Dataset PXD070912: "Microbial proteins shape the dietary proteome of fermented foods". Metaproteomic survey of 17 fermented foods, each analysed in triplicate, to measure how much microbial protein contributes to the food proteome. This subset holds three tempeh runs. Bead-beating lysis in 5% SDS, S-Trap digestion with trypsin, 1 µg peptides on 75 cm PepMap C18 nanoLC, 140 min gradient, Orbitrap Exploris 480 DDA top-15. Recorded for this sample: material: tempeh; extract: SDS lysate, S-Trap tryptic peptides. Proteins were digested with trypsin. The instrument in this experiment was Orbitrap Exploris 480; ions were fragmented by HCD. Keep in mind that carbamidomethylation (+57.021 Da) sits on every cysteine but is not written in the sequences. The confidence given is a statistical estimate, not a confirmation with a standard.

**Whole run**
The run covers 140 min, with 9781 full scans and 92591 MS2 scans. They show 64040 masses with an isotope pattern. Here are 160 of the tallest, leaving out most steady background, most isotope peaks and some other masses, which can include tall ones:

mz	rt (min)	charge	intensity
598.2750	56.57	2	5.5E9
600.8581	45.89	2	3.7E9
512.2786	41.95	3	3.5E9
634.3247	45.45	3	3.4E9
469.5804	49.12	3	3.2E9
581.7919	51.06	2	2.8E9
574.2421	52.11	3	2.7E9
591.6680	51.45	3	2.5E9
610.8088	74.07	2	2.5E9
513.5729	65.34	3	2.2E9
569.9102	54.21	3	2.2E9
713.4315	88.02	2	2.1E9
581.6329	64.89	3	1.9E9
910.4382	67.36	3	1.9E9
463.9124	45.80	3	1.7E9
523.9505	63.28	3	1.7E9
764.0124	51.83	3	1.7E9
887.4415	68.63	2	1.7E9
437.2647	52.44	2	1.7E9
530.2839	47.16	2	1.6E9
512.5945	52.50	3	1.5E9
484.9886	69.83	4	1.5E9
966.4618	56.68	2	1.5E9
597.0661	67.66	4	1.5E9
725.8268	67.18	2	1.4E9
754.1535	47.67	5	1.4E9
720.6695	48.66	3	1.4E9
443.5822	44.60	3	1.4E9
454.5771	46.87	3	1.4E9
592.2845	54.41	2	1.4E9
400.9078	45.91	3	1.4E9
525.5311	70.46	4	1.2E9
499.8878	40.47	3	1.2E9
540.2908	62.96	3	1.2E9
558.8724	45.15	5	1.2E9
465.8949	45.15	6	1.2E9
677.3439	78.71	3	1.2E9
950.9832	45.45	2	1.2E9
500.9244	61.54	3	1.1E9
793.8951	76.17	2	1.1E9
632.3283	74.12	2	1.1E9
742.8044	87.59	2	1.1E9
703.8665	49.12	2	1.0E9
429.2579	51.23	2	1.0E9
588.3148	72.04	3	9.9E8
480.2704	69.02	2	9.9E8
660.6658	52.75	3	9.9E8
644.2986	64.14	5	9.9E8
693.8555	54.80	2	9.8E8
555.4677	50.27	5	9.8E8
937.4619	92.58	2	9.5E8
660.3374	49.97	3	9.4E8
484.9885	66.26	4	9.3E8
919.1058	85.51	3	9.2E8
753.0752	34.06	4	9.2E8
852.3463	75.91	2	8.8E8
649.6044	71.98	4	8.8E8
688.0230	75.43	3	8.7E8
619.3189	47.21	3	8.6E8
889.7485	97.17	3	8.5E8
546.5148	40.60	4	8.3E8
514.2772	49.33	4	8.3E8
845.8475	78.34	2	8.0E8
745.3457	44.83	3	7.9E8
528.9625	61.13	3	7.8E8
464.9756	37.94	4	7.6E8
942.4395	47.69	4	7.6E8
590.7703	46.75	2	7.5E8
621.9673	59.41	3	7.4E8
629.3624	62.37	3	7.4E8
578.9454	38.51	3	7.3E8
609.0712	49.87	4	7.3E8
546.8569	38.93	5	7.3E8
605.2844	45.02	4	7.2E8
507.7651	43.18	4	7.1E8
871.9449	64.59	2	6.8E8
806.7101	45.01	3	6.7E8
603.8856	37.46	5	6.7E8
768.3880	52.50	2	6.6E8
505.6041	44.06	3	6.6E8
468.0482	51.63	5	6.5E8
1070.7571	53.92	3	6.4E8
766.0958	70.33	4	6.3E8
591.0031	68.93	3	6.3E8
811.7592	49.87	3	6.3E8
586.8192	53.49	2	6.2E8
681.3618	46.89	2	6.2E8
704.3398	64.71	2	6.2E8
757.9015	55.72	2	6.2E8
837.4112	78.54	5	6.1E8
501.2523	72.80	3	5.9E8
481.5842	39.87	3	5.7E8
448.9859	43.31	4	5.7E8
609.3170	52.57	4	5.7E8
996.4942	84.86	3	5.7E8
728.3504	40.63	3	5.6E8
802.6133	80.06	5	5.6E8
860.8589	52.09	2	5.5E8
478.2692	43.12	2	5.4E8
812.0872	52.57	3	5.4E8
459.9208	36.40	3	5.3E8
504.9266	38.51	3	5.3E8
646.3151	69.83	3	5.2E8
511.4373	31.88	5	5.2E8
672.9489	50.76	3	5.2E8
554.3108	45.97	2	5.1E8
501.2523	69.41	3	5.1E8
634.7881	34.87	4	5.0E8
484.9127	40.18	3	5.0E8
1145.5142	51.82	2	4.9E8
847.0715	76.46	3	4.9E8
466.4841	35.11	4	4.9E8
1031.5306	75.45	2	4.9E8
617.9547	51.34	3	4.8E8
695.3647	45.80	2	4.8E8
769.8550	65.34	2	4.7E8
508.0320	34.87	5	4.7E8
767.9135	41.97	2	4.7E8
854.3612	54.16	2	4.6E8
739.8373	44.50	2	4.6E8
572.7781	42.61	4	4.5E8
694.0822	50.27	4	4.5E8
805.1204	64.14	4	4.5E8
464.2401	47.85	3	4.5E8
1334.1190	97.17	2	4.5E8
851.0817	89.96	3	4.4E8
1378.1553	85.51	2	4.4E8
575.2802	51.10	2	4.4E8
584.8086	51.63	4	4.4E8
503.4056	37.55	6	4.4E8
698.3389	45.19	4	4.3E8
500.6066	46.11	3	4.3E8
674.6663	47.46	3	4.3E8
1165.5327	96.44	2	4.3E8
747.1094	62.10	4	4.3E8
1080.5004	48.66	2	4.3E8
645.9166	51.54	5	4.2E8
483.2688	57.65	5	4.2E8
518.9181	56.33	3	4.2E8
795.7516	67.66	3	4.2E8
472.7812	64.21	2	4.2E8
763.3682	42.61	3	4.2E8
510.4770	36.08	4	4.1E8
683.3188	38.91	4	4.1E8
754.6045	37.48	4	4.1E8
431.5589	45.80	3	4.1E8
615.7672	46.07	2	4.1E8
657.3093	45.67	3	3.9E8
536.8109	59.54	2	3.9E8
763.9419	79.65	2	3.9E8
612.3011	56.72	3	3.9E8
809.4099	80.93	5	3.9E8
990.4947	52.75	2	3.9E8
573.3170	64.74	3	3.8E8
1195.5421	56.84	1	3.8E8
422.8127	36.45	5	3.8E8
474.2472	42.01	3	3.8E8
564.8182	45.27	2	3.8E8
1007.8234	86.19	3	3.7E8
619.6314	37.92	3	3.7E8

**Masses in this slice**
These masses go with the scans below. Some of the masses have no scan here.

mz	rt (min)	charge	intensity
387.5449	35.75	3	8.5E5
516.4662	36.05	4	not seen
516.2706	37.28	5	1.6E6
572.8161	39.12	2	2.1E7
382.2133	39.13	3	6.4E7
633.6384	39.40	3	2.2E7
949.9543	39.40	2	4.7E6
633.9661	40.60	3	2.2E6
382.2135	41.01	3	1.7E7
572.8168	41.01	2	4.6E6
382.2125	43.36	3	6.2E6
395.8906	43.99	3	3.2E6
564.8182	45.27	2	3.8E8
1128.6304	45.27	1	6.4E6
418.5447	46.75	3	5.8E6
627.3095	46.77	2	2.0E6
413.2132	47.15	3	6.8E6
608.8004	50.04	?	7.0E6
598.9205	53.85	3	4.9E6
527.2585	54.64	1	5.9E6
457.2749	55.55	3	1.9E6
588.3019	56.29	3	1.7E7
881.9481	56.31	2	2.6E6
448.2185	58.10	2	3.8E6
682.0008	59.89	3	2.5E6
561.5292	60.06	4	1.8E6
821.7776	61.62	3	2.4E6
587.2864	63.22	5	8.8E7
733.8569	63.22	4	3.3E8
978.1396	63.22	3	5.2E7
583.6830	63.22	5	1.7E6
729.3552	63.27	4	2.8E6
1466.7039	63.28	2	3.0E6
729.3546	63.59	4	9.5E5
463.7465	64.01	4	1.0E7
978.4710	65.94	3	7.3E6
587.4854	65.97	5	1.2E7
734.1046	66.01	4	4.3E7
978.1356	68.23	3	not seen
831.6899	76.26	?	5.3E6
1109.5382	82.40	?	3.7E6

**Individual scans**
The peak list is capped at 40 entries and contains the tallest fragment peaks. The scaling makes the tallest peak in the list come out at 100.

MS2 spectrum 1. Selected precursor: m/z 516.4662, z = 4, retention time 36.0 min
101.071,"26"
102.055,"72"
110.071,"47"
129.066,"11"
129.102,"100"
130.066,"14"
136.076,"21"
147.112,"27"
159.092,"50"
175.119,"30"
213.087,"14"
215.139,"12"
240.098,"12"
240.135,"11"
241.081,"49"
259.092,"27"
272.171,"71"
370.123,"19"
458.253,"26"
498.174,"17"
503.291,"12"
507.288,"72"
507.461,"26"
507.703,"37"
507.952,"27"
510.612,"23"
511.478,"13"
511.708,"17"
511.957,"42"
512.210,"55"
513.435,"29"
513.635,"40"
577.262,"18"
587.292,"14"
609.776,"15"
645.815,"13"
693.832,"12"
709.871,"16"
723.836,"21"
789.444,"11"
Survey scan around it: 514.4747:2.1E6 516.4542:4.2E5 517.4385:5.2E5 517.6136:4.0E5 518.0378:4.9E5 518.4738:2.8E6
Top candidate: no confident match

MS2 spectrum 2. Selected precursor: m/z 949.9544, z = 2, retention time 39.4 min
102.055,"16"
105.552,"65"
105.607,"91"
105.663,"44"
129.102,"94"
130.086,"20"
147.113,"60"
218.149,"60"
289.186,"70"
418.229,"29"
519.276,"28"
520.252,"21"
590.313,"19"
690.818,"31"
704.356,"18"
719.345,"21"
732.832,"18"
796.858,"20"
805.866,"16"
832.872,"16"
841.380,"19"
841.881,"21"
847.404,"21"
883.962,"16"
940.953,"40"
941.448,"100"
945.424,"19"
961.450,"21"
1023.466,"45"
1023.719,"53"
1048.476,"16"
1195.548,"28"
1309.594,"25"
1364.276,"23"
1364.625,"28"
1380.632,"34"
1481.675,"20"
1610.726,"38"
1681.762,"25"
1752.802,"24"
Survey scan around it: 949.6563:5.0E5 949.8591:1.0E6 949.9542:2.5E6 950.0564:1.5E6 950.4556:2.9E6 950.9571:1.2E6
Top candidate: YRAEAQQNSFNATEAAK (confidence 99%)
Peak annotations:
mz,ion
147.113,y1
218.149,y2
289.186,y3
418.229,y4
519.276,y5
590.313,y6
704.356,y7
520.252,b4
719.345,b6
847.404,b7
961.450,b8
1048.476,b9
1195.548,b10
1309.594,b11
1380.632,b12
690.818,b12(2+)
1481.675,b13
1610.726,b14
805.866,b14(2+)
1681.762,b15
841.380,b15(2+)
1752.802,b16
129.102,y1-18
130.086,y1-17
732.832,b13-17(2+)
796.858,b14-18(2+)
832.872,b15-17(2+)
940.953,p-18(2+)
941.448,p-17(2+)
102.055,imm(E)
841.881,b15(2+) isotope

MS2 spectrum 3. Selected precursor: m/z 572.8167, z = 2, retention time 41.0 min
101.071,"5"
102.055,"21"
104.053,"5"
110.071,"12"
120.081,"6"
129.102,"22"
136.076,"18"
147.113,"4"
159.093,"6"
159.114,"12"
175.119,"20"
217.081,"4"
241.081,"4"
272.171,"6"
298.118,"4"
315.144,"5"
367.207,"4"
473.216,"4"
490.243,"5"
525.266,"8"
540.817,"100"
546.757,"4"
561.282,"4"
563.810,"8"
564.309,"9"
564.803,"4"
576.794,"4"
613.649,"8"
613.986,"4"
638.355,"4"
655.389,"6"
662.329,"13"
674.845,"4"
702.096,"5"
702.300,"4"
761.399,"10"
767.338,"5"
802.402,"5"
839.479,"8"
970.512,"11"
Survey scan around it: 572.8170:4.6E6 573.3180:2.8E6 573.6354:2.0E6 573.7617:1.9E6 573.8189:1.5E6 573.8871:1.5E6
Top candidate: GGLRVTAPAM(+15.99)R (confidence 98%)
Peak annotations:
mz,ion
175.119,y1
490.243,y4
561.282,y5
662.329,y6
761.399,y7
655.389,b7
970.512,b10
473.216,y4-17
367.207,b4-17
638.355,b7-17
540.817,p-64(2+)
563.810,p-18(2+)
564.309,p-17(2+)
104.053,imm(M)

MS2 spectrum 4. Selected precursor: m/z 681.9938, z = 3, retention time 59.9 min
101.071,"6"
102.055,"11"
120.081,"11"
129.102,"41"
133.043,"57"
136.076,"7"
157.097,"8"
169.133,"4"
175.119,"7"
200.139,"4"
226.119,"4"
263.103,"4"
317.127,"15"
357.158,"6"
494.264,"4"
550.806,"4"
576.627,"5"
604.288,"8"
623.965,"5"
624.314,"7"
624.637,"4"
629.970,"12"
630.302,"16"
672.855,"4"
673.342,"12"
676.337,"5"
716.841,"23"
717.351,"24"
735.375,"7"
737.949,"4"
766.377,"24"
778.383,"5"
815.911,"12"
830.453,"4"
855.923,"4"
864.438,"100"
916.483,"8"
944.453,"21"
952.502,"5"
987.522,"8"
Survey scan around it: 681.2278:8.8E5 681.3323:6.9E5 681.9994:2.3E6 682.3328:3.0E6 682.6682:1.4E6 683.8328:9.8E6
Top candidate: GVCPVVGCRNDLLATCPR (confidence 90%)
Peak annotations:
mz,ion
175.119,y1
604.288,y5
830.453,y7
716.841,y12(2+)
766.377,y13(2+)
815.911,y14(2+)
864.438,y15(2+)
576.627,y15(3+)
944.453,y16(2+)
629.970,y16(3+)
157.097,b2
317.127,b3
855.923,y15-17(2+)
129.102,a2
357.158,internal VCP
133.043,imm(C(cam))
630.302,y16(3+) isotope

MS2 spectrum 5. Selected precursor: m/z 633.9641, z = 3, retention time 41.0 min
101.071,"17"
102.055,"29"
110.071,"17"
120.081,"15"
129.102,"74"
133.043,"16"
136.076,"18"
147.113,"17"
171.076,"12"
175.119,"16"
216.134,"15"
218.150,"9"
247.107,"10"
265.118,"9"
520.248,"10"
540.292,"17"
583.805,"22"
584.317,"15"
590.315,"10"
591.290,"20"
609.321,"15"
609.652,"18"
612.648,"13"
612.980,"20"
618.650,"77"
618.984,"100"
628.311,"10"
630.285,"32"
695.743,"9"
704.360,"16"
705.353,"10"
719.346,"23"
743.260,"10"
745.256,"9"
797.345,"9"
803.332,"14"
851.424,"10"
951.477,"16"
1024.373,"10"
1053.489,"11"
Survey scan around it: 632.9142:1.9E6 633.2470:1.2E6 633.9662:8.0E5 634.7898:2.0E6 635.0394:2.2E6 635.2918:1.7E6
Relative to scan 2, this peptide measures about 0.98 Da heavier. Shared peaks include that scan's b4, b6, y1, y2, y6 and y7.
Top candidate: YRAEAQQN(+0.98)SFNATEAAK (confidence 95%)
Peak annotations:
mz,ion
147.113,y1
218.150,y2
590.315,y6
704.360,y7
851.424,y8
1053.489,y10
520.248,b4
591.290,b5
719.346,b6
129.102,y1-18
797.345,b14-18(2+)
101.071,imm(Q)
102.055,imm(E)
120.081,imm(F)
136.076,imm(Y)

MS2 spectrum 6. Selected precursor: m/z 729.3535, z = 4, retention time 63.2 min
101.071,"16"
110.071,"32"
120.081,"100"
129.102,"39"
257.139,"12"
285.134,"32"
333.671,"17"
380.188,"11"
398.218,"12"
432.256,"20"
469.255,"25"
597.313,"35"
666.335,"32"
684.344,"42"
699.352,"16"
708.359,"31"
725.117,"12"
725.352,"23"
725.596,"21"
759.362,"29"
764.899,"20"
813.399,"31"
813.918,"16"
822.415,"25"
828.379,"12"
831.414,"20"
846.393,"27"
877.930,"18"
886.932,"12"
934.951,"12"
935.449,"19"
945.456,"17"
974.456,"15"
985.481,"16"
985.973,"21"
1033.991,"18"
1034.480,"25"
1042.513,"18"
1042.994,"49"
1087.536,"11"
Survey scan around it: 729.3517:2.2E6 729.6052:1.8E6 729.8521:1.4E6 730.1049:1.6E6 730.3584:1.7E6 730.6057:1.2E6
Top candidate: HFLAQSFNTNE(-18.01)DIAEKLQSPDDERK (confidence 75%); HFLAQSFNTNED(-18.01)IAEKLQSPDDERK (confidence 5%); HFLAQSFNT(-18.01)NEDIAEKLQSPDDERK (confidence 5%)
The peaks do not settle the modification site.
Peak annotations (best match):
mz,ion
432.256,y3
759.362,y6
380.188,y6(2+)
846.393,y7
974.456,y8
1087.536,y9
708.359,y12(2+)
764.899,y13(2+)
822.415,y14(2+)
877.930,y15(2+)
934.951,y16(2+)
985.481,y17(2+)
285.134,b2
398.218,b3
469.255,b4
597.313,b5
684.344,b6
831.414,b7
945.456,b8
828.379,b22(3+)
129.102,y1-18
699.352,y12-18(2+)
1033.991,y18-17(2+)
666.335,b6-18
333.671,b6-18(2+)
813.399,b7-18
257.139,a2
101.071,imm(Q)
110.071,imm(H)
120.081,imm(F)
935.449,y16(2+) isotope

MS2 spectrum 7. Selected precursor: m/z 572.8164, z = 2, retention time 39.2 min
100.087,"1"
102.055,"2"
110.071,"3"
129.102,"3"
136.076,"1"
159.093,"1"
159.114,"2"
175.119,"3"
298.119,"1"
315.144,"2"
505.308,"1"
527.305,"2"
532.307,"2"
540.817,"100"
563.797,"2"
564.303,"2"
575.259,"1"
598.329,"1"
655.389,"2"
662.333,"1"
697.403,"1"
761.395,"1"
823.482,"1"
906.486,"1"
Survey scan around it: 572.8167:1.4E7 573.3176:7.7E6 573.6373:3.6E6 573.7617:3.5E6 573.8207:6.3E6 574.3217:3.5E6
Same precursor as scan 3, but 2 min earlier. Recurring here: that scan's b7, y1, y6 and y7.
Top candidate: GGLRVTAPAM(+15.99)R (confidence 90%)
Peak annotations:
mz,ion
175.119,y1
662.333,y6
761.395,y7
655.389,b7
823.482,b9
598.329,y6-64
697.403,y7-64
540.817,p-64(2+)
564.303,p-17(2+)

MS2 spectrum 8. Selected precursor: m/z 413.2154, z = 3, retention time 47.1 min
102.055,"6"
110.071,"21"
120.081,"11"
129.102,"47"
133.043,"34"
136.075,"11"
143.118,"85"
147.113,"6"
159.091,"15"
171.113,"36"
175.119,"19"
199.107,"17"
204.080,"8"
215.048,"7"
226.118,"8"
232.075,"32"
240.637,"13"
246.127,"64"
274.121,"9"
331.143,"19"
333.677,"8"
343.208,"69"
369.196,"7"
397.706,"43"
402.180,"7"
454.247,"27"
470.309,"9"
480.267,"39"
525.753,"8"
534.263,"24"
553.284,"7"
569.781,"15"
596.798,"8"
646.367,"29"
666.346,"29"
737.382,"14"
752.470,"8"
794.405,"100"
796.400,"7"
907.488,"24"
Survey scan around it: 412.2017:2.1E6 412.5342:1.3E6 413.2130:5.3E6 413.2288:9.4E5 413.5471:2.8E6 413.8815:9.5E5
Top candidate: VACIGAWHPAR (confidence 90%)
Peak annotations:
mz,ion
175.119,y1
343.208,y3
480.267,y4
240.637,y4(2+)
666.346,y5
333.677,y5(2+)
737.382,y6
369.196,y6(2+)
794.405,y7
397.706,y7(2+)
907.488,y8
454.247,y8(2+)
534.263,y9(2+)
569.781,y10(2+)
171.113,b2
331.143,b3
525.753,y9-17(2+)
143.118,a2
204.080,internal AC-28
232.075,internal AC
246.127,internal CI-28
274.121,internal CI
402.180,internal ACIG
110.071,imm(H)
133.043,imm(C(cam))
159.091,imm(W)

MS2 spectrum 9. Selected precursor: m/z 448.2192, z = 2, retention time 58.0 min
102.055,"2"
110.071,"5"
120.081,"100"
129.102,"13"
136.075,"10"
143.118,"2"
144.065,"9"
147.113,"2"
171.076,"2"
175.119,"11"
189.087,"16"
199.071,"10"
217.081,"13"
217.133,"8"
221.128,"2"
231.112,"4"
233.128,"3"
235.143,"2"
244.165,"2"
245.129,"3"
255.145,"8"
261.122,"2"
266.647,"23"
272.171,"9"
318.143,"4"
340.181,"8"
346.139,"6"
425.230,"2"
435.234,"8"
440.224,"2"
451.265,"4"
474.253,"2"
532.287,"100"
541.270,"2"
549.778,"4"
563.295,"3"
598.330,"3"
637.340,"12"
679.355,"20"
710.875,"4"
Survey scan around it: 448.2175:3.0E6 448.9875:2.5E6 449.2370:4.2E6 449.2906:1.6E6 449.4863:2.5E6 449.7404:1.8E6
Top candidate: DTFPYPR (confidence 99%)
Peak annotations:
mz,ion
175.119,y1
272.171,y2
435.234,y3
532.287,y4
266.647,y4(2+)
679.355,y5
340.181,y5(2+)
217.081,b2
255.145,y2-17
199.071,b2-18
346.139,b3-18
189.087,a2
217.133,internal FP-28
233.128,internal PY-28
245.129,internal FP
261.122,internal PY
120.081,imm(F)
136.075,imm(Y)

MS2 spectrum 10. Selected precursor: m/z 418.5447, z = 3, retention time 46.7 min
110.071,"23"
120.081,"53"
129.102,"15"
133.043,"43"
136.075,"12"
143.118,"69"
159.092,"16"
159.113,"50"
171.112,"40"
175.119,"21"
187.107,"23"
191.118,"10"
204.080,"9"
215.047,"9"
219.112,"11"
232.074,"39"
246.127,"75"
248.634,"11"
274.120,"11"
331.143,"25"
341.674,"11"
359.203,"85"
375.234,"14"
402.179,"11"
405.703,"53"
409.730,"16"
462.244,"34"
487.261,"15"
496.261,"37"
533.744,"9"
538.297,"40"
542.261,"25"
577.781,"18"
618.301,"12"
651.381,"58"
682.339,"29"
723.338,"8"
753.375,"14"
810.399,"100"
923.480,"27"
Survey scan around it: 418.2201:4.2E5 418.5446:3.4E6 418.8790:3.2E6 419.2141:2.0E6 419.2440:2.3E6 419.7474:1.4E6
Against scan 8, this peptide measures about 15.99 Da heavier. The peaks in common include that scan's b2, b3 and y1. Moved by the same mass, divided by the ion's charge: scan 8's y3 to 359.203, y4 to 496.261, y4(2+) to 248.634, y5 to 682.339, y5(2+) to 341.674.
Top candidate: VACIGAWHP(+15.99)AR (confidence 75%)
Peak annotations:
mz,ion
175.119,y1
359.203,y3
496.261,y4
248.634,y4(2+)
682.339,y5
341.674,y5(2+)
753.375,y6
810.399,y7
405.703,y7(2+)
923.480,y8
462.244,y8(2+)
542.261,y9(2+)
577.781,y10(2+)
171.112,b2
331.143,b3
533.744,y9-17(2+)
143.118,a2
204.080,internal AC-28
232.074,internal AC
246.127,internal CI-28
274.120,internal CI
402.179,internal ACIG
110.071,imm(H)
133.043,imm(C(cam))
159.092,imm(W)

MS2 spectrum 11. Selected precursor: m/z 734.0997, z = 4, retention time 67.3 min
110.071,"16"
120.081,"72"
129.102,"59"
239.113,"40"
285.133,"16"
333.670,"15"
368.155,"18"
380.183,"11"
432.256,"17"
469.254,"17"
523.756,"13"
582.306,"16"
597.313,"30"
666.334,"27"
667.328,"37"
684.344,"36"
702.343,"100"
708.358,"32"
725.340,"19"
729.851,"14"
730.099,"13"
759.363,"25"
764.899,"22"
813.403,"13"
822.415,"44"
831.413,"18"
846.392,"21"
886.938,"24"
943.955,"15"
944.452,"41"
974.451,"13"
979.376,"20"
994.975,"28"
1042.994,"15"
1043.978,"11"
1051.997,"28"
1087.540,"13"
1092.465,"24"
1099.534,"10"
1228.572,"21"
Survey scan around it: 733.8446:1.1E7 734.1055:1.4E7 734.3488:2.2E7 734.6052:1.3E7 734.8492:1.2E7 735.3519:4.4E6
Top candidate: HFLAQSFNTN(+0.98)EDIAEKLQSPDDERK (confidence 95%)
Peak annotations:
mz,ion
432.256,y3
759.363,y6
380.183,y6(2+)
846.392,y7
974.451,y8
1087.540,y9
708.358,y12(2+)
764.899,y13(2+)
822.415,y14(2+)
886.938,y15(2+)
944.452,y16(2+)
994.975,y17(2+)
1051.997,y18(2+)
285.133,b2
469.254,b4
597.313,b5
684.344,b6
831.413,b7
523.756,b9(2+)
129.102,y1-18
1042.994,y18-18(2+)
666.334,b6-18
333.670,b6-18(2+)
813.403,b7-18
729.851,p-17(4+)
110.071,imm(H)
120.081,imm(F)
730.099,p-17(4+) isotope

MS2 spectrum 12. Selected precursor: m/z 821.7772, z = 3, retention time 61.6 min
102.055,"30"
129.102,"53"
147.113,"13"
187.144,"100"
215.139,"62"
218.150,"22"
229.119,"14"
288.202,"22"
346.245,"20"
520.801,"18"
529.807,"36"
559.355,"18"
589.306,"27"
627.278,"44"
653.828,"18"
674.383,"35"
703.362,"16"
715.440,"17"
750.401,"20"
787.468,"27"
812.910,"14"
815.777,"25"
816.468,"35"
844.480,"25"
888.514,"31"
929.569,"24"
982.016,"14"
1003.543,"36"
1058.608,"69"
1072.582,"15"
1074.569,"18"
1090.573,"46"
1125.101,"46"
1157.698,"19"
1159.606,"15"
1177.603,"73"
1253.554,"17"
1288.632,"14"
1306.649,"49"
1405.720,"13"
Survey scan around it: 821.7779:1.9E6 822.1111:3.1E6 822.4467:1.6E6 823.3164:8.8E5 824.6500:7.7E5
Top candidate: none found

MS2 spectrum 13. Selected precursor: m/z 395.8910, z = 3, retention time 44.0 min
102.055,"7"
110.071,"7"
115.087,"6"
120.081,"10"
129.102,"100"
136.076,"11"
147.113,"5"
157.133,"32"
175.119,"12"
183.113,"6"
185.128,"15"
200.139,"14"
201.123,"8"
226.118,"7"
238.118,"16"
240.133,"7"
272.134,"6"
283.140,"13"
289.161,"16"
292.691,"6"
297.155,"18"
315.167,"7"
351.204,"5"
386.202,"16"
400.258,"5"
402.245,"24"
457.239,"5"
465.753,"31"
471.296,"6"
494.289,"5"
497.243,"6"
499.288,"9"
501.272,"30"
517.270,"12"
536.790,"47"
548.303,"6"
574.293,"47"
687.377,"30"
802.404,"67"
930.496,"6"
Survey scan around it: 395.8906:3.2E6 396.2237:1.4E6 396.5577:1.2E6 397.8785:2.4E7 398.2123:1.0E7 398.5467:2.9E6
Top candidate: LAAKDIGDINR (confidence 99%)
Peak annotations:
mz,ion
175.119,y1
289.161,y2
402.245,y3
517.270,y4
574.293,y5
687.377,y6
802.404,y7
930.496,y8
465.753,y8(2+)
501.272,y9(2+)
536.790,y10(2+)
185.128,b2
499.288,b5
272.134,y2-17
457.239,y8-17(2+)
157.133,a2
200.139,internal AK
315.167,internal AKD
386.202,internal AAKD

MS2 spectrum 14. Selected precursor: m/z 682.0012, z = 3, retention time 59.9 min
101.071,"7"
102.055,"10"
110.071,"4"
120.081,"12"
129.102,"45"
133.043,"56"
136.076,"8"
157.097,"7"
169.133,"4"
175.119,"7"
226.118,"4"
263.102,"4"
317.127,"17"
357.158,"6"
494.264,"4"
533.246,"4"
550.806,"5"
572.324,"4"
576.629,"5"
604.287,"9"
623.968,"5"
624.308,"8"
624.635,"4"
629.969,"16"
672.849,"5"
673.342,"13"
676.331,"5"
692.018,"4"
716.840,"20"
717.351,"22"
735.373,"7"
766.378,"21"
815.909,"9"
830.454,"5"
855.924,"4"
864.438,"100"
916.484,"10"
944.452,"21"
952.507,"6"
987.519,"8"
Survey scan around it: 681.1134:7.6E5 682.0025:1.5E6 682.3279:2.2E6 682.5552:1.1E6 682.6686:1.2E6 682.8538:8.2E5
Same precursor as scan 4 and at about the same time. The peaks in common include scan 4's y7, y12(2+), y13(2+), y14(2+), y15(2+), y15(3+), y16(2+) and y16(3+).
Top candidate: GVCPVVGCRNDLLATCPR (confidence 99%)
Peak annotations:
mz,ion
175.119,y1
533.246,y4
604.287,y5
830.454,y7
716.840,y12(2+)
766.378,y13(2+)
815.909,y14(2+)
864.438,y15(2+)
576.629,y15(3+)
944.452,y16(2+)
629.969,y16(3+)
157.097,b2
317.127,b3
855.924,y15-17(2+)
129.102,a2
676.331,p-17(3+)
357.158,internal VCP
133.043,imm(C(cam))

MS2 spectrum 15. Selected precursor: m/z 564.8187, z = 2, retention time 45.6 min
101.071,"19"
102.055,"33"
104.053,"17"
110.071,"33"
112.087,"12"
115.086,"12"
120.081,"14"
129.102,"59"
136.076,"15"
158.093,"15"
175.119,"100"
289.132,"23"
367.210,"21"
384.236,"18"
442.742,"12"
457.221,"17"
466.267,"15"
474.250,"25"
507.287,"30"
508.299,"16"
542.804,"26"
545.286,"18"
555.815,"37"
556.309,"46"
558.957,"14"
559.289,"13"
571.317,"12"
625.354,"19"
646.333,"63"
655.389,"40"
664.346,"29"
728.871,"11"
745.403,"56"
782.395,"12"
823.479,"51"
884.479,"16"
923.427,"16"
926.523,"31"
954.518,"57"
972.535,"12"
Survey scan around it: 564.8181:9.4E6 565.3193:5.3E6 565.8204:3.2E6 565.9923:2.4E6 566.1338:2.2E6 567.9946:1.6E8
Compared with scan 7, this peptide measures about 16.00 Da lighter. The peaks in common include scan 7's b7, b9 and y1. Moved by the same mass: that scan's y6 to 646.333, y7 to 745.403.
Top candidate: GGLRVTAPAMR (confidence 99%)
Peak annotations:
mz,ion
175.119,y1
474.250,y4
545.286,y5
646.333,y6
745.403,y7
384.236,b4
655.389,b7
823.479,b9
954.518,b10
158.093,y1-17
289.132,y2-17
457.221,y4-17
884.479,y8-17
442.742,y8-17(2+)
367.210,b4-17
926.523,a10
555.815,p-18(2+)
556.309,p-17(2+)
104.053,imm(M)
112.087,imm(R-17)

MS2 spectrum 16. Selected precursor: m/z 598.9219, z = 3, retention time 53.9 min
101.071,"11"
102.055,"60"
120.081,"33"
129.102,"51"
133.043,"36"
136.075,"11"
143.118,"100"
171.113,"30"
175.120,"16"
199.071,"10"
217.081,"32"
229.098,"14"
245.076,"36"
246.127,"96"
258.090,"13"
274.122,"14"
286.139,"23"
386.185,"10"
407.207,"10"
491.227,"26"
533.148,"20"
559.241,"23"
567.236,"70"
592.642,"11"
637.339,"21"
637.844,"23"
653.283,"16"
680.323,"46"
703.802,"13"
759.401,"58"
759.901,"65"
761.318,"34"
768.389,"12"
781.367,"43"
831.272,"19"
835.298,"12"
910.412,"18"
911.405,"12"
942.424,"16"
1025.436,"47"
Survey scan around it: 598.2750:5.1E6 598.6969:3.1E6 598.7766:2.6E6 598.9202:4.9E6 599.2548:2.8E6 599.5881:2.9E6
Top candidate: CLDTTDFCYKPCKS (confidence 90%)
Peak annotations:
mz,ion
491.227,y4
942.424,y7
653.283,y10(2+)
703.802,y11(2+)
761.318,y12(2+)
274.122,b2
133.043,a1
246.127,a2
386.185,internal KPC
120.081,imm(F)
136.075,imm(Y)

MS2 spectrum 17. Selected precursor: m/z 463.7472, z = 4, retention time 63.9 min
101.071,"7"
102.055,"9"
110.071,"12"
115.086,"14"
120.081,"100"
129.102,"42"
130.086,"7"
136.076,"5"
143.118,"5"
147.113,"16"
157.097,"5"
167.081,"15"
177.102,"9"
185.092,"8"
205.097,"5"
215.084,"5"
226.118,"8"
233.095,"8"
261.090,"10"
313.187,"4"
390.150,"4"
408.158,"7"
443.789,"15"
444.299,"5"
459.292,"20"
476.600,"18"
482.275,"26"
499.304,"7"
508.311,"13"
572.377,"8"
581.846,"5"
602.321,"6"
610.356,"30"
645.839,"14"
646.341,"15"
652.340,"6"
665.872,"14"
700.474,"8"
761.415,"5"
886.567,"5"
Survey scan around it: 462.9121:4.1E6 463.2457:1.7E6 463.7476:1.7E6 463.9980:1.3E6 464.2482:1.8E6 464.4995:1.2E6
Top candidate: EMFPQGFESVKLPSKK (confidence 99%)
Peak annotations:
mz,ion
147.113,y1
459.292,y4
572.377,y5
700.474,y6
886.567,y8
443.789,y8(2+)
508.311,y9(2+)
581.846,y10(2+)
610.356,y11(2+)
482.275,y13(3+)
261.090,b2
408.158,b3
129.102,y1-18
130.086,y1-17
499.304,y9-18(2+)
665.872,y12-17(2+)
390.150,b3-18
102.055,a1
233.095,a2
157.097,internal PS-28
167.081,internal PS-18
177.102,internal GF-28
185.092,internal PS
205.097,internal GF
226.118,internal PQ
313.187,internal PSK
101.071,imm(Q)
120.081,imm(F)

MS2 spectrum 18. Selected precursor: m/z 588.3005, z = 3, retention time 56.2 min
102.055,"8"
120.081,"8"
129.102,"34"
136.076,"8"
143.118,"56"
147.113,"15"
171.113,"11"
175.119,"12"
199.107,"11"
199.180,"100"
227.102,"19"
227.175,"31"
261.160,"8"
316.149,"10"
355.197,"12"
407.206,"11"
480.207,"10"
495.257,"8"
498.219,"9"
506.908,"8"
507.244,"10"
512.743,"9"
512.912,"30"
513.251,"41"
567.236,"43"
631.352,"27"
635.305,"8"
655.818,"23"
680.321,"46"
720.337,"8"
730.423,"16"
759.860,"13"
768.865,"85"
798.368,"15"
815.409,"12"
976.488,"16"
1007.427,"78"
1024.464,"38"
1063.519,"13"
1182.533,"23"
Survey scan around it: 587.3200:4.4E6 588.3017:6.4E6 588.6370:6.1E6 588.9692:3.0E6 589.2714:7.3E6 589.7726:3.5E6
Top candidate: LLPEKGTPEYEEMVK (confidence 99%)
Peak annotations:
mz,ion
147.113,y1
635.305,y5
798.368,y6
1024.464,y8
1182.533,y10
655.818,y11(2+)
720.337,y12(2+)
768.865,y13(2+)
512.912,y13(3+)
227.175,b2
129.102,y1-18
759.860,y13-18(2+)
199.180,a2
171.113,internal TP-28
199.107,internal TP
227.102,internal PE
355.197,internal PEK
102.055,imm(E)
136.076,imm(Y)
513.251,y13(3+) isotope

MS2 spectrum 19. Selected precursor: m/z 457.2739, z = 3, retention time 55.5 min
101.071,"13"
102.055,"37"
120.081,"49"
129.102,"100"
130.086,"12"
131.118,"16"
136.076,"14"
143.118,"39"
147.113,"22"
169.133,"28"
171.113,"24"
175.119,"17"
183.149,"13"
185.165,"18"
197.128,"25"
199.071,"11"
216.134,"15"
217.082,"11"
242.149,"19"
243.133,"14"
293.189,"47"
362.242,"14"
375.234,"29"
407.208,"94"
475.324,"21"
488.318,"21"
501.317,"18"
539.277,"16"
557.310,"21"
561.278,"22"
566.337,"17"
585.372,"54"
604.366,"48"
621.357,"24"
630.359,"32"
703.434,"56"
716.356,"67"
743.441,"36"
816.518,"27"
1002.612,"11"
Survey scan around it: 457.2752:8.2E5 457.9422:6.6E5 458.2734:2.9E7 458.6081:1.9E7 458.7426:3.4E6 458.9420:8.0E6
Top candidate: VKELVSEPLISR (confidence 85%)
Peak annotations:
mz,ion
175.119,y1
375.234,y3
488.318,y4
585.372,y5
293.189,y5(2+)
102.055,imm(E)
Likely interfering peptide: LQESVIVEISKK, 3+, precursor 458.27. Ions: y1 147.113, b2 242.149, y3 362.242, y4 475.324, y5 604.366, y6 703.434, y7 816.518, y9 1002.612

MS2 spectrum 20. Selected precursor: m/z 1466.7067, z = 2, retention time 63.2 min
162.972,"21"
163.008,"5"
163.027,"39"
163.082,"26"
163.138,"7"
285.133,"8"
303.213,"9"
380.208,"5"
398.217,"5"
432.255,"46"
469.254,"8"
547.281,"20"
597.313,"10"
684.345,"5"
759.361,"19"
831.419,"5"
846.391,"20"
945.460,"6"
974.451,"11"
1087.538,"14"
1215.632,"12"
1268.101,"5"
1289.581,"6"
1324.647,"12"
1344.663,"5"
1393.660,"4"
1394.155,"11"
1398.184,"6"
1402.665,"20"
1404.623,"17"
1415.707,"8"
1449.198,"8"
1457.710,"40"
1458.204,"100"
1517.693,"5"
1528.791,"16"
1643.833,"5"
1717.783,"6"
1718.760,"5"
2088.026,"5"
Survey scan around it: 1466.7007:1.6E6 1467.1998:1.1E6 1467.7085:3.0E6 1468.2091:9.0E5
Against scan 11, this peptide measures about 0.97 Da lighter. The peaks in common include that scan's b5, b6, b7, y3, y6, y7, y8 and y9.
Top candidate: HFLAQSFNTNEDIAEKLQSPDDERK (confidence 99%)
Peak annotations:
mz,ion
303.213,y2
432.255,y3
547.281,y4
759.361,y6
846.391,y7
974.451,y8
1087.538,y9
1215.632,y10
1344.663,y11
1415.707,y12
1528.791,y13
1643.833,y14
1268.101,y22(2+)
1324.647,y23(2+)
1398.184,y24(2+)
285.133,b2
398.217,b3
469.254,b4
597.313,b5
684.345,b6
831.419,b7
945.460,b8
1289.581,b11
1404.623,b12
1517.693,b13
1717.783,b15
1393.660,b24(2+)
380.208,b3-18
1457.710,p-18(2+)
1458.204,p-17(2+)
1394.155,b24(2+) isotope

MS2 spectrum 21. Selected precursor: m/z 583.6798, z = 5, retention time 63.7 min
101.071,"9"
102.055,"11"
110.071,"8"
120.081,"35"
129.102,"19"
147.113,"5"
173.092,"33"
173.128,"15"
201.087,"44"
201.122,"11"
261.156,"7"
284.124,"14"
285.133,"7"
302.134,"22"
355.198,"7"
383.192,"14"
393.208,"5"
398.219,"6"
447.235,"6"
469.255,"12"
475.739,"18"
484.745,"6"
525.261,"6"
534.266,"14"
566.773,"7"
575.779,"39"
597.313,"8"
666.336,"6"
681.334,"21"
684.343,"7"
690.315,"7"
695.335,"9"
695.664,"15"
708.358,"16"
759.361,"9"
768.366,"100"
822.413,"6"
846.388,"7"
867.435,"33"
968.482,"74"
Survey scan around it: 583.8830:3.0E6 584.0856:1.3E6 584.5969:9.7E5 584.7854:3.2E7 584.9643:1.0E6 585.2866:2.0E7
Top candidate: unassigned

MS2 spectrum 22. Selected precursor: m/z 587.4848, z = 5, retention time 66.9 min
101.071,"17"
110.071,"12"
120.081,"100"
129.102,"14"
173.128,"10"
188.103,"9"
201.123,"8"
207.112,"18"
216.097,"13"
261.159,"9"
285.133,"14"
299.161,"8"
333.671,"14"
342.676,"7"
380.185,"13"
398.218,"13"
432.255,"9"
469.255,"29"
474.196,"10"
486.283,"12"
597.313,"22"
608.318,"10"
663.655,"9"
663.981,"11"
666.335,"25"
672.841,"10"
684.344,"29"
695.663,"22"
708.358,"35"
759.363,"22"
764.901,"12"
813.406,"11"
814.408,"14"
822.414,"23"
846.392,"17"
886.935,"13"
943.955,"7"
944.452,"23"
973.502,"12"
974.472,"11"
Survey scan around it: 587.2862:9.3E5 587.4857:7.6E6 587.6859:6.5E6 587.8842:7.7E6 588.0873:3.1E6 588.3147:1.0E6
Top candidate: HFLAQSFNTN(+0.98)EDIAEKLQSPDDERK (confidence 50%); HFLAQSFNTNEDIAEKLQSPDDERK via the M+1 peak (confidence 25%); HFLAQSFN(+0.98)TNEDIAEKLQSPDDERK (confidence 25%)
Peak annotations (best match):
mz,ion
432.255,y3
759.363,y6
380.185,y6(2+)
846.392,y7
608.318,y10(2+)
672.841,y11(2+)
708.358,y12(2+)
764.901,y13(2+)
822.414,y14(2+)
886.935,y15(2+)
944.452,y16(2+)
663.655,y17(3+)
285.133,b2
398.218,b3
469.255,b4
597.313,b5
299.161,b5(2+)
684.344,b6
342.676,b6(2+)
129.102,y1-18
666.335,b6-18
333.671,b6-18(2+)
813.406,b7-18
188.103,internal QS-28
216.097,internal QS
261.159,internal FL
101.071,imm(Q)
110.071,imm(H)
120.081,imm(F)

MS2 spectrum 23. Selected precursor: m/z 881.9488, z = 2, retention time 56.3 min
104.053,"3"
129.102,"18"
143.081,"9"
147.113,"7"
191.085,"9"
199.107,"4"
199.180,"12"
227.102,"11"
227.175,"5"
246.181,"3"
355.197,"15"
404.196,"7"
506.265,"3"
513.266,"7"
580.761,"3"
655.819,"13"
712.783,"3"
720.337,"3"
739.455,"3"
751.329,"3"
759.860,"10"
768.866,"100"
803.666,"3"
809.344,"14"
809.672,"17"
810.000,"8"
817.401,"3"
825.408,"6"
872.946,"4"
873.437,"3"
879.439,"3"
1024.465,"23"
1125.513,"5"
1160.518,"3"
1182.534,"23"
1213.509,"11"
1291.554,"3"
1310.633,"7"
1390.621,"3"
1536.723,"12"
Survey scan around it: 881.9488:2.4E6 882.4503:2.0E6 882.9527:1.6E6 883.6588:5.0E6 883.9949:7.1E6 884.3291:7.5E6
The same neutral mass as scan 18, at another charge and at about the same time. The peaks in common include that scan's b2, y1, y8, y10, y11(2+), y12(2+) and y13(2+).
Top candidate: LLPEKGTPEYEEMVK (confidence 99%)
Peak annotations:
mz,ion
147.113,y1
246.181,y2
506.265,y4
1024.465,y8
1125.513,y9
1182.534,y10
1310.633,y11
655.819,y11(2+)
720.337,y12(2+)
1536.723,y13
768.866,y13(2+)
825.408,y14(2+)
227.175,b2
129.102,y1-18
759.860,y13-18(2+)
199.180,a2
872.946,p-18(2+)
873.437,p-17(2+)
199.107,internal TP
227.102,internal PE
355.197,internal PEK
513.266,internal PEKGT
104.053,imm(M)

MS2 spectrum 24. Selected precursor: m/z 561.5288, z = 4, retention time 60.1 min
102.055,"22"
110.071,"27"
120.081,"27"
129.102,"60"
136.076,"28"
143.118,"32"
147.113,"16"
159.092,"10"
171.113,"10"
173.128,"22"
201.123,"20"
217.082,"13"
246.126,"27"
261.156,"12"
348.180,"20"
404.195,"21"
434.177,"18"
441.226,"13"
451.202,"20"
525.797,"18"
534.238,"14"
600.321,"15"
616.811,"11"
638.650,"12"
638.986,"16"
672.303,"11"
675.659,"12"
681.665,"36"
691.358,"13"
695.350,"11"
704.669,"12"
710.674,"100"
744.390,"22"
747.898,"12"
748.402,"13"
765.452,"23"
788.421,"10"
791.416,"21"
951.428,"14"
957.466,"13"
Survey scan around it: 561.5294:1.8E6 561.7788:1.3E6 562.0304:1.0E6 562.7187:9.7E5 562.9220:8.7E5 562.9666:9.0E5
Top candidate: LSEDEAVRVAYEHGSPLEGGK (confidence 90%)
Peak annotations:
mz,ion
147.113,y1
261.156,y3
744.390,y8
441.226,y9(2+)
957.466,y18(2+)
638.650,y18(3+)
681.665,y19(3+)
710.674,y20(3+)
201.123,b2
129.102,y1-18
173.128,a2
143.118,internal AV-28
171.113,internal AV
217.082,internal SE
102.055,imm(E)
110.071,imm(H)
136.076,imm(Y)
638.986,y18(3+) isotope

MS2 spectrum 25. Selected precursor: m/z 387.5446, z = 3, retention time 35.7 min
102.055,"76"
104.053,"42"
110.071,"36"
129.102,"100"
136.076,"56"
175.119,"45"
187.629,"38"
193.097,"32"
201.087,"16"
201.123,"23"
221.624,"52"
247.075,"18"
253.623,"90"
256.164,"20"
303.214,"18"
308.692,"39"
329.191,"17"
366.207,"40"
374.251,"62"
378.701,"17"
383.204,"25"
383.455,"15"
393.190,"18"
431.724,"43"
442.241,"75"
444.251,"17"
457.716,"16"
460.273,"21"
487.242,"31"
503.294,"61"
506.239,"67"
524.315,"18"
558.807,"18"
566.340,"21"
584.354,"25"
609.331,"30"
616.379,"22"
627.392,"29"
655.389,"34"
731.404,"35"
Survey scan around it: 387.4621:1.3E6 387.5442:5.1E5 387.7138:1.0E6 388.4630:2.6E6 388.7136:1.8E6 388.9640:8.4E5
Top candidate: GGLRVTAP(+15.99)AM(+15.99)R (confidence 40%)
Peak annotations:
mz,ion
175.119,y1
393.190,y3
506.239,y4
253.623,y4(2+)
584.354,b6
655.389,b7
329.191,y3-64
442.241,y4-64
221.624,y4-64(2+)
566.340,b6-18
627.392,a7
104.053,imm(M)

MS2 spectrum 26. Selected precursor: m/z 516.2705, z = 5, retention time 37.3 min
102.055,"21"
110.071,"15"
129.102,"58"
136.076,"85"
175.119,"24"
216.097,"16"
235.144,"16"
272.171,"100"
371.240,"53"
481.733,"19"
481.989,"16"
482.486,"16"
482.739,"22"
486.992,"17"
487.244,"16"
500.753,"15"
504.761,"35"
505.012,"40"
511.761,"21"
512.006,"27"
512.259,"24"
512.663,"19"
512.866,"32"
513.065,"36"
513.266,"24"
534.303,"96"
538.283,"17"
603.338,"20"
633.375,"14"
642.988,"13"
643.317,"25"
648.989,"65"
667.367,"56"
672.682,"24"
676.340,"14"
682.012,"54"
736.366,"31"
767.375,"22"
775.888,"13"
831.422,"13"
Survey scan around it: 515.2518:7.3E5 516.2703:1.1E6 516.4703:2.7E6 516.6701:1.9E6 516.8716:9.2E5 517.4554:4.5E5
Top candidate: TGRYPTRKDQNSEKPGEVYVPR (confidence 90%)
Peak annotations:
mz,ion
175.119,y1
272.171,y2
371.240,y3
534.303,y4
633.375,y5
676.340,b6
538.283,b9(2+)
767.375,b13(2+)
831.422,b14(2+)
648.989,b17(3+)
682.012,b18(3+)
736.366,b19(3+)
512.663,p-18(5+)
512.866,p-17(5+)
102.055,imm(E)
136.076,imm(Y)
513.065,p-17(5+) isotope
513.266,p-17(5+) 2nd isotope

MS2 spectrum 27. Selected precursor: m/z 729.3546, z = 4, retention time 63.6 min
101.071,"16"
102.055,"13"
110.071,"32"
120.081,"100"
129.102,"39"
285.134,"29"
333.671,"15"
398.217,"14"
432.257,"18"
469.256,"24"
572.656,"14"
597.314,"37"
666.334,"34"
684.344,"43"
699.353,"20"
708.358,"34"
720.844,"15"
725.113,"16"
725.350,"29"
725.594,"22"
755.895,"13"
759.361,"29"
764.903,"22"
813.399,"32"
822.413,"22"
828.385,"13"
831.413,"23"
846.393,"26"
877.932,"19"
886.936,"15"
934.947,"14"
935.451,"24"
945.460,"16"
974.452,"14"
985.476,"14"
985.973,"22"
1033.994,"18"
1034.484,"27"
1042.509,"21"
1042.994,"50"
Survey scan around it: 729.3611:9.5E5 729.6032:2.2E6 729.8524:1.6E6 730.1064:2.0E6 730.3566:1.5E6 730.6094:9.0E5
Top candidate: unidentified

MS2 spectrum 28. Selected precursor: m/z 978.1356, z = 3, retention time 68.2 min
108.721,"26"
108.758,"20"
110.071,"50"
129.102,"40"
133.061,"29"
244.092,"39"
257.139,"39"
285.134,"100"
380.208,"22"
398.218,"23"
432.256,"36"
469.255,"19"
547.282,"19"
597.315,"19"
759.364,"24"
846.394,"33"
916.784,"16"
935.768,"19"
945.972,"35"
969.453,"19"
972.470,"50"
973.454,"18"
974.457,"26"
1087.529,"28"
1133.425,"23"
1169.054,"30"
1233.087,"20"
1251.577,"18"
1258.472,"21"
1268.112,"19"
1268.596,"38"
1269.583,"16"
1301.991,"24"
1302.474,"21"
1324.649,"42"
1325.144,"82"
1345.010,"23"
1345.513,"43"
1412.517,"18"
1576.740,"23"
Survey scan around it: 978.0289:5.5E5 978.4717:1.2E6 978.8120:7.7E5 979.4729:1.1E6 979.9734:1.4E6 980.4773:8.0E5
Same neutral mass as scan 20, at another charge, but 5 min later. Recurring here: that scan's y3, y4, y6, y7, y8, y9, y22(2+) and y23(2+).
Top candidate: HFLAQSFNTNEDIAEKLQSPDDERK (confidence 90%)
Peak annotations:
mz,ion
432.256,y3
547.282,y4
759.364,y6
846.394,y7
974.457,y8
1087.529,y9
1268.112,y22(2+)
1324.649,y23(2+)
285.134,b2
398.218,b3
469.255,b4
597.315,b5
129.102,y1-18
380.208,b3-18
257.139,a2
972.470,p-17(3+)
244.092,internal NE
110.071,imm(H)
1325.144,y23(2+) isotope

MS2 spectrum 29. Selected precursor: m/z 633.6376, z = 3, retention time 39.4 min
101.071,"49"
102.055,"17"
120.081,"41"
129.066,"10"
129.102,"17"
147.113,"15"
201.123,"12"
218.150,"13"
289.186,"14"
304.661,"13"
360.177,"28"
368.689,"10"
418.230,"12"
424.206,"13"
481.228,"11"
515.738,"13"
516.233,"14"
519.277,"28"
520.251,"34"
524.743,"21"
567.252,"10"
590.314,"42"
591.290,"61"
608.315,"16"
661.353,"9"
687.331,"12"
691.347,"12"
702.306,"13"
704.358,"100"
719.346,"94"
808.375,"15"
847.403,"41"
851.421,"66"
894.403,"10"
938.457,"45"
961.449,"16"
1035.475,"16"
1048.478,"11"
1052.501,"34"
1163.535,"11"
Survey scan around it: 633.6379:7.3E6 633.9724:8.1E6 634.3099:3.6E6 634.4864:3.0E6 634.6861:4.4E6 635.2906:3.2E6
The same neutral mass as scan 2, in a different charge state and at about the same time. Shared peaks include scan 2's b9, y1, y2, y3, y4, y5, y6 and y7.
Top candidate: YRAEAQQNSFNATEAAK (confidence 99%)
Peak annotations:
mz,ion
147.113,y1
218.150,y2
289.186,y3
418.230,y4
519.277,y5
590.314,y6
704.358,y7
851.421,y8
938.457,y9
1052.501,y10
520.251,b4
591.290,b5
719.346,b6
360.177,b6(2+)
847.403,b7
424.206,b7(2+)
961.449,b8
481.228,b8(2+)
1048.478,b9
524.743,b9(2+)
129.102,y1-18
201.123,y2-17
687.331,y7-17
1035.475,y10-17
1163.535,y11-17
515.738,b9-18(2+)
516.233,b9-17(2+)
691.347,a6
101.071,imm(Q)
102.055,imm(E)
120.081,imm(F)

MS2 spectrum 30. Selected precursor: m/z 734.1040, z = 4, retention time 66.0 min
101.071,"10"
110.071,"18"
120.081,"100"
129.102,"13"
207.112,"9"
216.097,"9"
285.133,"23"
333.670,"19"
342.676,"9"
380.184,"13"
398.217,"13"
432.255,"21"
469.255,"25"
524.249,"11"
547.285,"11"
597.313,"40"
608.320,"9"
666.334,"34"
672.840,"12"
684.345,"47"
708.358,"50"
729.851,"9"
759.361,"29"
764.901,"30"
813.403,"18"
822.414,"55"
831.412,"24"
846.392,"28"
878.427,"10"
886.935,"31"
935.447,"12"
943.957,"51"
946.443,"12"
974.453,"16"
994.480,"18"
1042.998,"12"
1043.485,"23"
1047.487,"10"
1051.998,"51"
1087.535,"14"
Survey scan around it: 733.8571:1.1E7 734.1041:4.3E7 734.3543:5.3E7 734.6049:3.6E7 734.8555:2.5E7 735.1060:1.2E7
Same precursor as scan 11. A modification may sit on another residue here, which would move the fragments between the two sites. Shared peaks include scan 11's y7, y8, y9, y12(2+), y13(2+), y14(2+), y15(2+) and y18(2+).
Top candidate: HFLAQSFN(+0.98)TNEDIAEKLQSPDDERK (confidence 98%)
Peak annotations:
mz,ion
432.255,y3
547.285,y4
759.361,y6
380.184,y6(2+)
846.392,y7
974.453,y8
1087.535,y9
608.320,y10(2+)
672.840,y11(2+)
708.358,y12(2+)
764.901,y13(2+)
822.414,y14(2+)
886.935,y15(2+)
943.957,y16(2+)
994.480,y17(2+)
1051.998,y18(2+)
285.133,b2
398.217,b3
469.255,b4
597.313,b5
684.345,b6
342.676,b6(2+)
831.412,b7
946.443,b8
1047.487,b9
524.249,b9(2+)
129.102,y1-18
878.427,y15-17(2+)
935.447,y16-17(2+)
1042.998,y18-18(2+)
1043.485,y18-17(2+)
666.334,b6-18
333.670,b6-18(2+)
813.403,b7-18
729.851,p-17(4+)
216.097,internal QS
101.071,imm(Q)
110.071,imm(H)
120.081,imm(F)

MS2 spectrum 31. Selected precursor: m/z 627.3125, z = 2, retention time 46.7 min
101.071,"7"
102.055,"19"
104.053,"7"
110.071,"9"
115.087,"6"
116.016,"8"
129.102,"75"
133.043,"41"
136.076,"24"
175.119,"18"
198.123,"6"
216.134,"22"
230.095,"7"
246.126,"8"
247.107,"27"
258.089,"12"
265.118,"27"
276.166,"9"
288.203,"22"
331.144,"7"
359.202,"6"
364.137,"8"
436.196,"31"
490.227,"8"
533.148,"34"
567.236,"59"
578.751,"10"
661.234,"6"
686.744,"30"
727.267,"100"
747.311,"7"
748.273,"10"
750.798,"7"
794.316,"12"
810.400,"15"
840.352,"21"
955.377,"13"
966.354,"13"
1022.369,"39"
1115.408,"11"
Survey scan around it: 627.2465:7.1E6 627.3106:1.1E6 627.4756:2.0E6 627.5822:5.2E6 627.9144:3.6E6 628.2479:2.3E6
Top candidate: VACIGAWHP(+15.99)AR (confidence 35%); KSLDRSSSSMR (confidence 10%)
The evidence is split between these peptides.
Peak annotations (best match):
mz,ion
175.119,y1
359.202,y3
810.400,y7
331.144,b3
110.071,imm(H)
133.043,imm(C(cam))

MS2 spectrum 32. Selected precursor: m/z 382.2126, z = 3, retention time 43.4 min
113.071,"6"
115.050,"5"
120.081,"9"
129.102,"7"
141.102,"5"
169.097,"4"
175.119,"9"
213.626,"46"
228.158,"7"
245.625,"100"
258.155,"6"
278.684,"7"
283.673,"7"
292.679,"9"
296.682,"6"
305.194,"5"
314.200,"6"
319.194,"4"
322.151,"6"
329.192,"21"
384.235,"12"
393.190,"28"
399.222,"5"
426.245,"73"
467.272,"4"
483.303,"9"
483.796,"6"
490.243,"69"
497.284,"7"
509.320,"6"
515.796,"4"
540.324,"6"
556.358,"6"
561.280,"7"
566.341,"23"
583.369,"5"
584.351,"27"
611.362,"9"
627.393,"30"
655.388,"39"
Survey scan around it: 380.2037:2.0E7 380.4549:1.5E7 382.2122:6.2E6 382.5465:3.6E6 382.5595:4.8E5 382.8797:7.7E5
Same neutral mass as scan 3, in a different charge state, but 2 min later. The peaks in common include scan 3's b7, y1, y4 and y5.
Top candidate: GGLRVTAPAM(+15.99)R (confidence 99%)
Peak annotations:
mz,ion
175.119,y1
322.151,y2
393.190,y3
490.243,y4
245.625,y4(2+)
561.280,y5
515.796,y9(2+)
115.050,b2
384.235,b4
483.303,b5
584.351,b6
292.679,b6(2+)
655.388,b7
258.155,y2-64
329.192,y3-64
426.245,y4-64
213.626,y4-64(2+)
497.284,y5-64
483.796,y9-64(2+)
566.341,b6-18
283.673,b6-18(2+)
319.194,b7-18(2+)
556.358,a6
627.393,a7
141.102,internal AP-28
169.097,internal AP

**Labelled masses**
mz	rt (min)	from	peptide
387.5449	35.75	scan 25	GGLRVTAP(+15.99)AM(+15.99)R (only a guess)
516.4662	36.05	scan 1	unassigned
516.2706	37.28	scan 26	TGRYPTRKDQNSEKPGEVYVPR
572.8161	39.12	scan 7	GGLRVTAPAM(+15.99)R
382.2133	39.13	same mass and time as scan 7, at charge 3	GGLRVTAPAM(+15.99)R
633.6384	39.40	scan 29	YRAEAQQNSFNATEAAK
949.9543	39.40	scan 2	YRAEAQQNSFNATEAAK
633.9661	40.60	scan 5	YRAEAQQN(+0.98)SFNATEAAK
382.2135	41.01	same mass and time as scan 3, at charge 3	GGLRVTAPAM(+15.99)R
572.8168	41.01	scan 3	GGLRVTAPAM(+15.99)R
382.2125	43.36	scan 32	GGLRVTAPAM(+15.99)R
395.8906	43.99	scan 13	LAAKDIGDINR
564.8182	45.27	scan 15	GGLRVTAPAMR
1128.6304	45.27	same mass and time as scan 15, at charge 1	GGLRVTAPAMR
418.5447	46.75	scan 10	VACIGAWHP(+15.99)AR (uncertain)
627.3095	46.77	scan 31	VACIGAWHP(+15.99)AR (only a guess)
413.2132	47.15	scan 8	VACIGAWHPAR
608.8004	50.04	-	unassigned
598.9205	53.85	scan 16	CLDTTDFCYKPCKS
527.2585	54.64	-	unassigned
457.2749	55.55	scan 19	VKELVSEPLISR
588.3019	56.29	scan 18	LLPEKGTPEYEEMVK
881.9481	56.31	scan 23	LLPEKGTPEYEEMVK
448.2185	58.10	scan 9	DTFPYPR
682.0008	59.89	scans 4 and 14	GVCPVVGCRNDLLATCPR
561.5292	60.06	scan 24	LSEDEAVRVAYEHGSPLEGGK
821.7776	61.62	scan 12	unassigned
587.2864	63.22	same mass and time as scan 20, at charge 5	HFLAQSFNTNEDIAEKLQSPDDERK
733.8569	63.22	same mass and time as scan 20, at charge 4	HFLAQSFNTNEDIAEKLQSPDDERK
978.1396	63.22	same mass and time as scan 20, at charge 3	HFLAQSFNTNEDIAEKLQSPDDERK
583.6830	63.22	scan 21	unassigned
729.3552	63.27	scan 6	HFLAQSFNTNE(-18.01)DIAEKLQSPDDERK (site uncertain)
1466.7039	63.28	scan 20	HFLAQSFNTNEDIAEKLQSPDDERK
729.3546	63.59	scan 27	unassigned
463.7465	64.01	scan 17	EMFPQGFESVKLPSKK
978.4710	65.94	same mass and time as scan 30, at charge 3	HFLAQSFN(+0.98)TNEDIAEKLQSPDDERK
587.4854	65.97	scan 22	HFLAQSFNTN(+0.98)EDIAEKLQSPDDERK (modification uncertain)
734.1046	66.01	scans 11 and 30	HFLAQSFN(+0.98)TNEDIAEKLQSPDDERK
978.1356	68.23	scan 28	HFLAQSFNTNEDIAEKLQSPDDERK
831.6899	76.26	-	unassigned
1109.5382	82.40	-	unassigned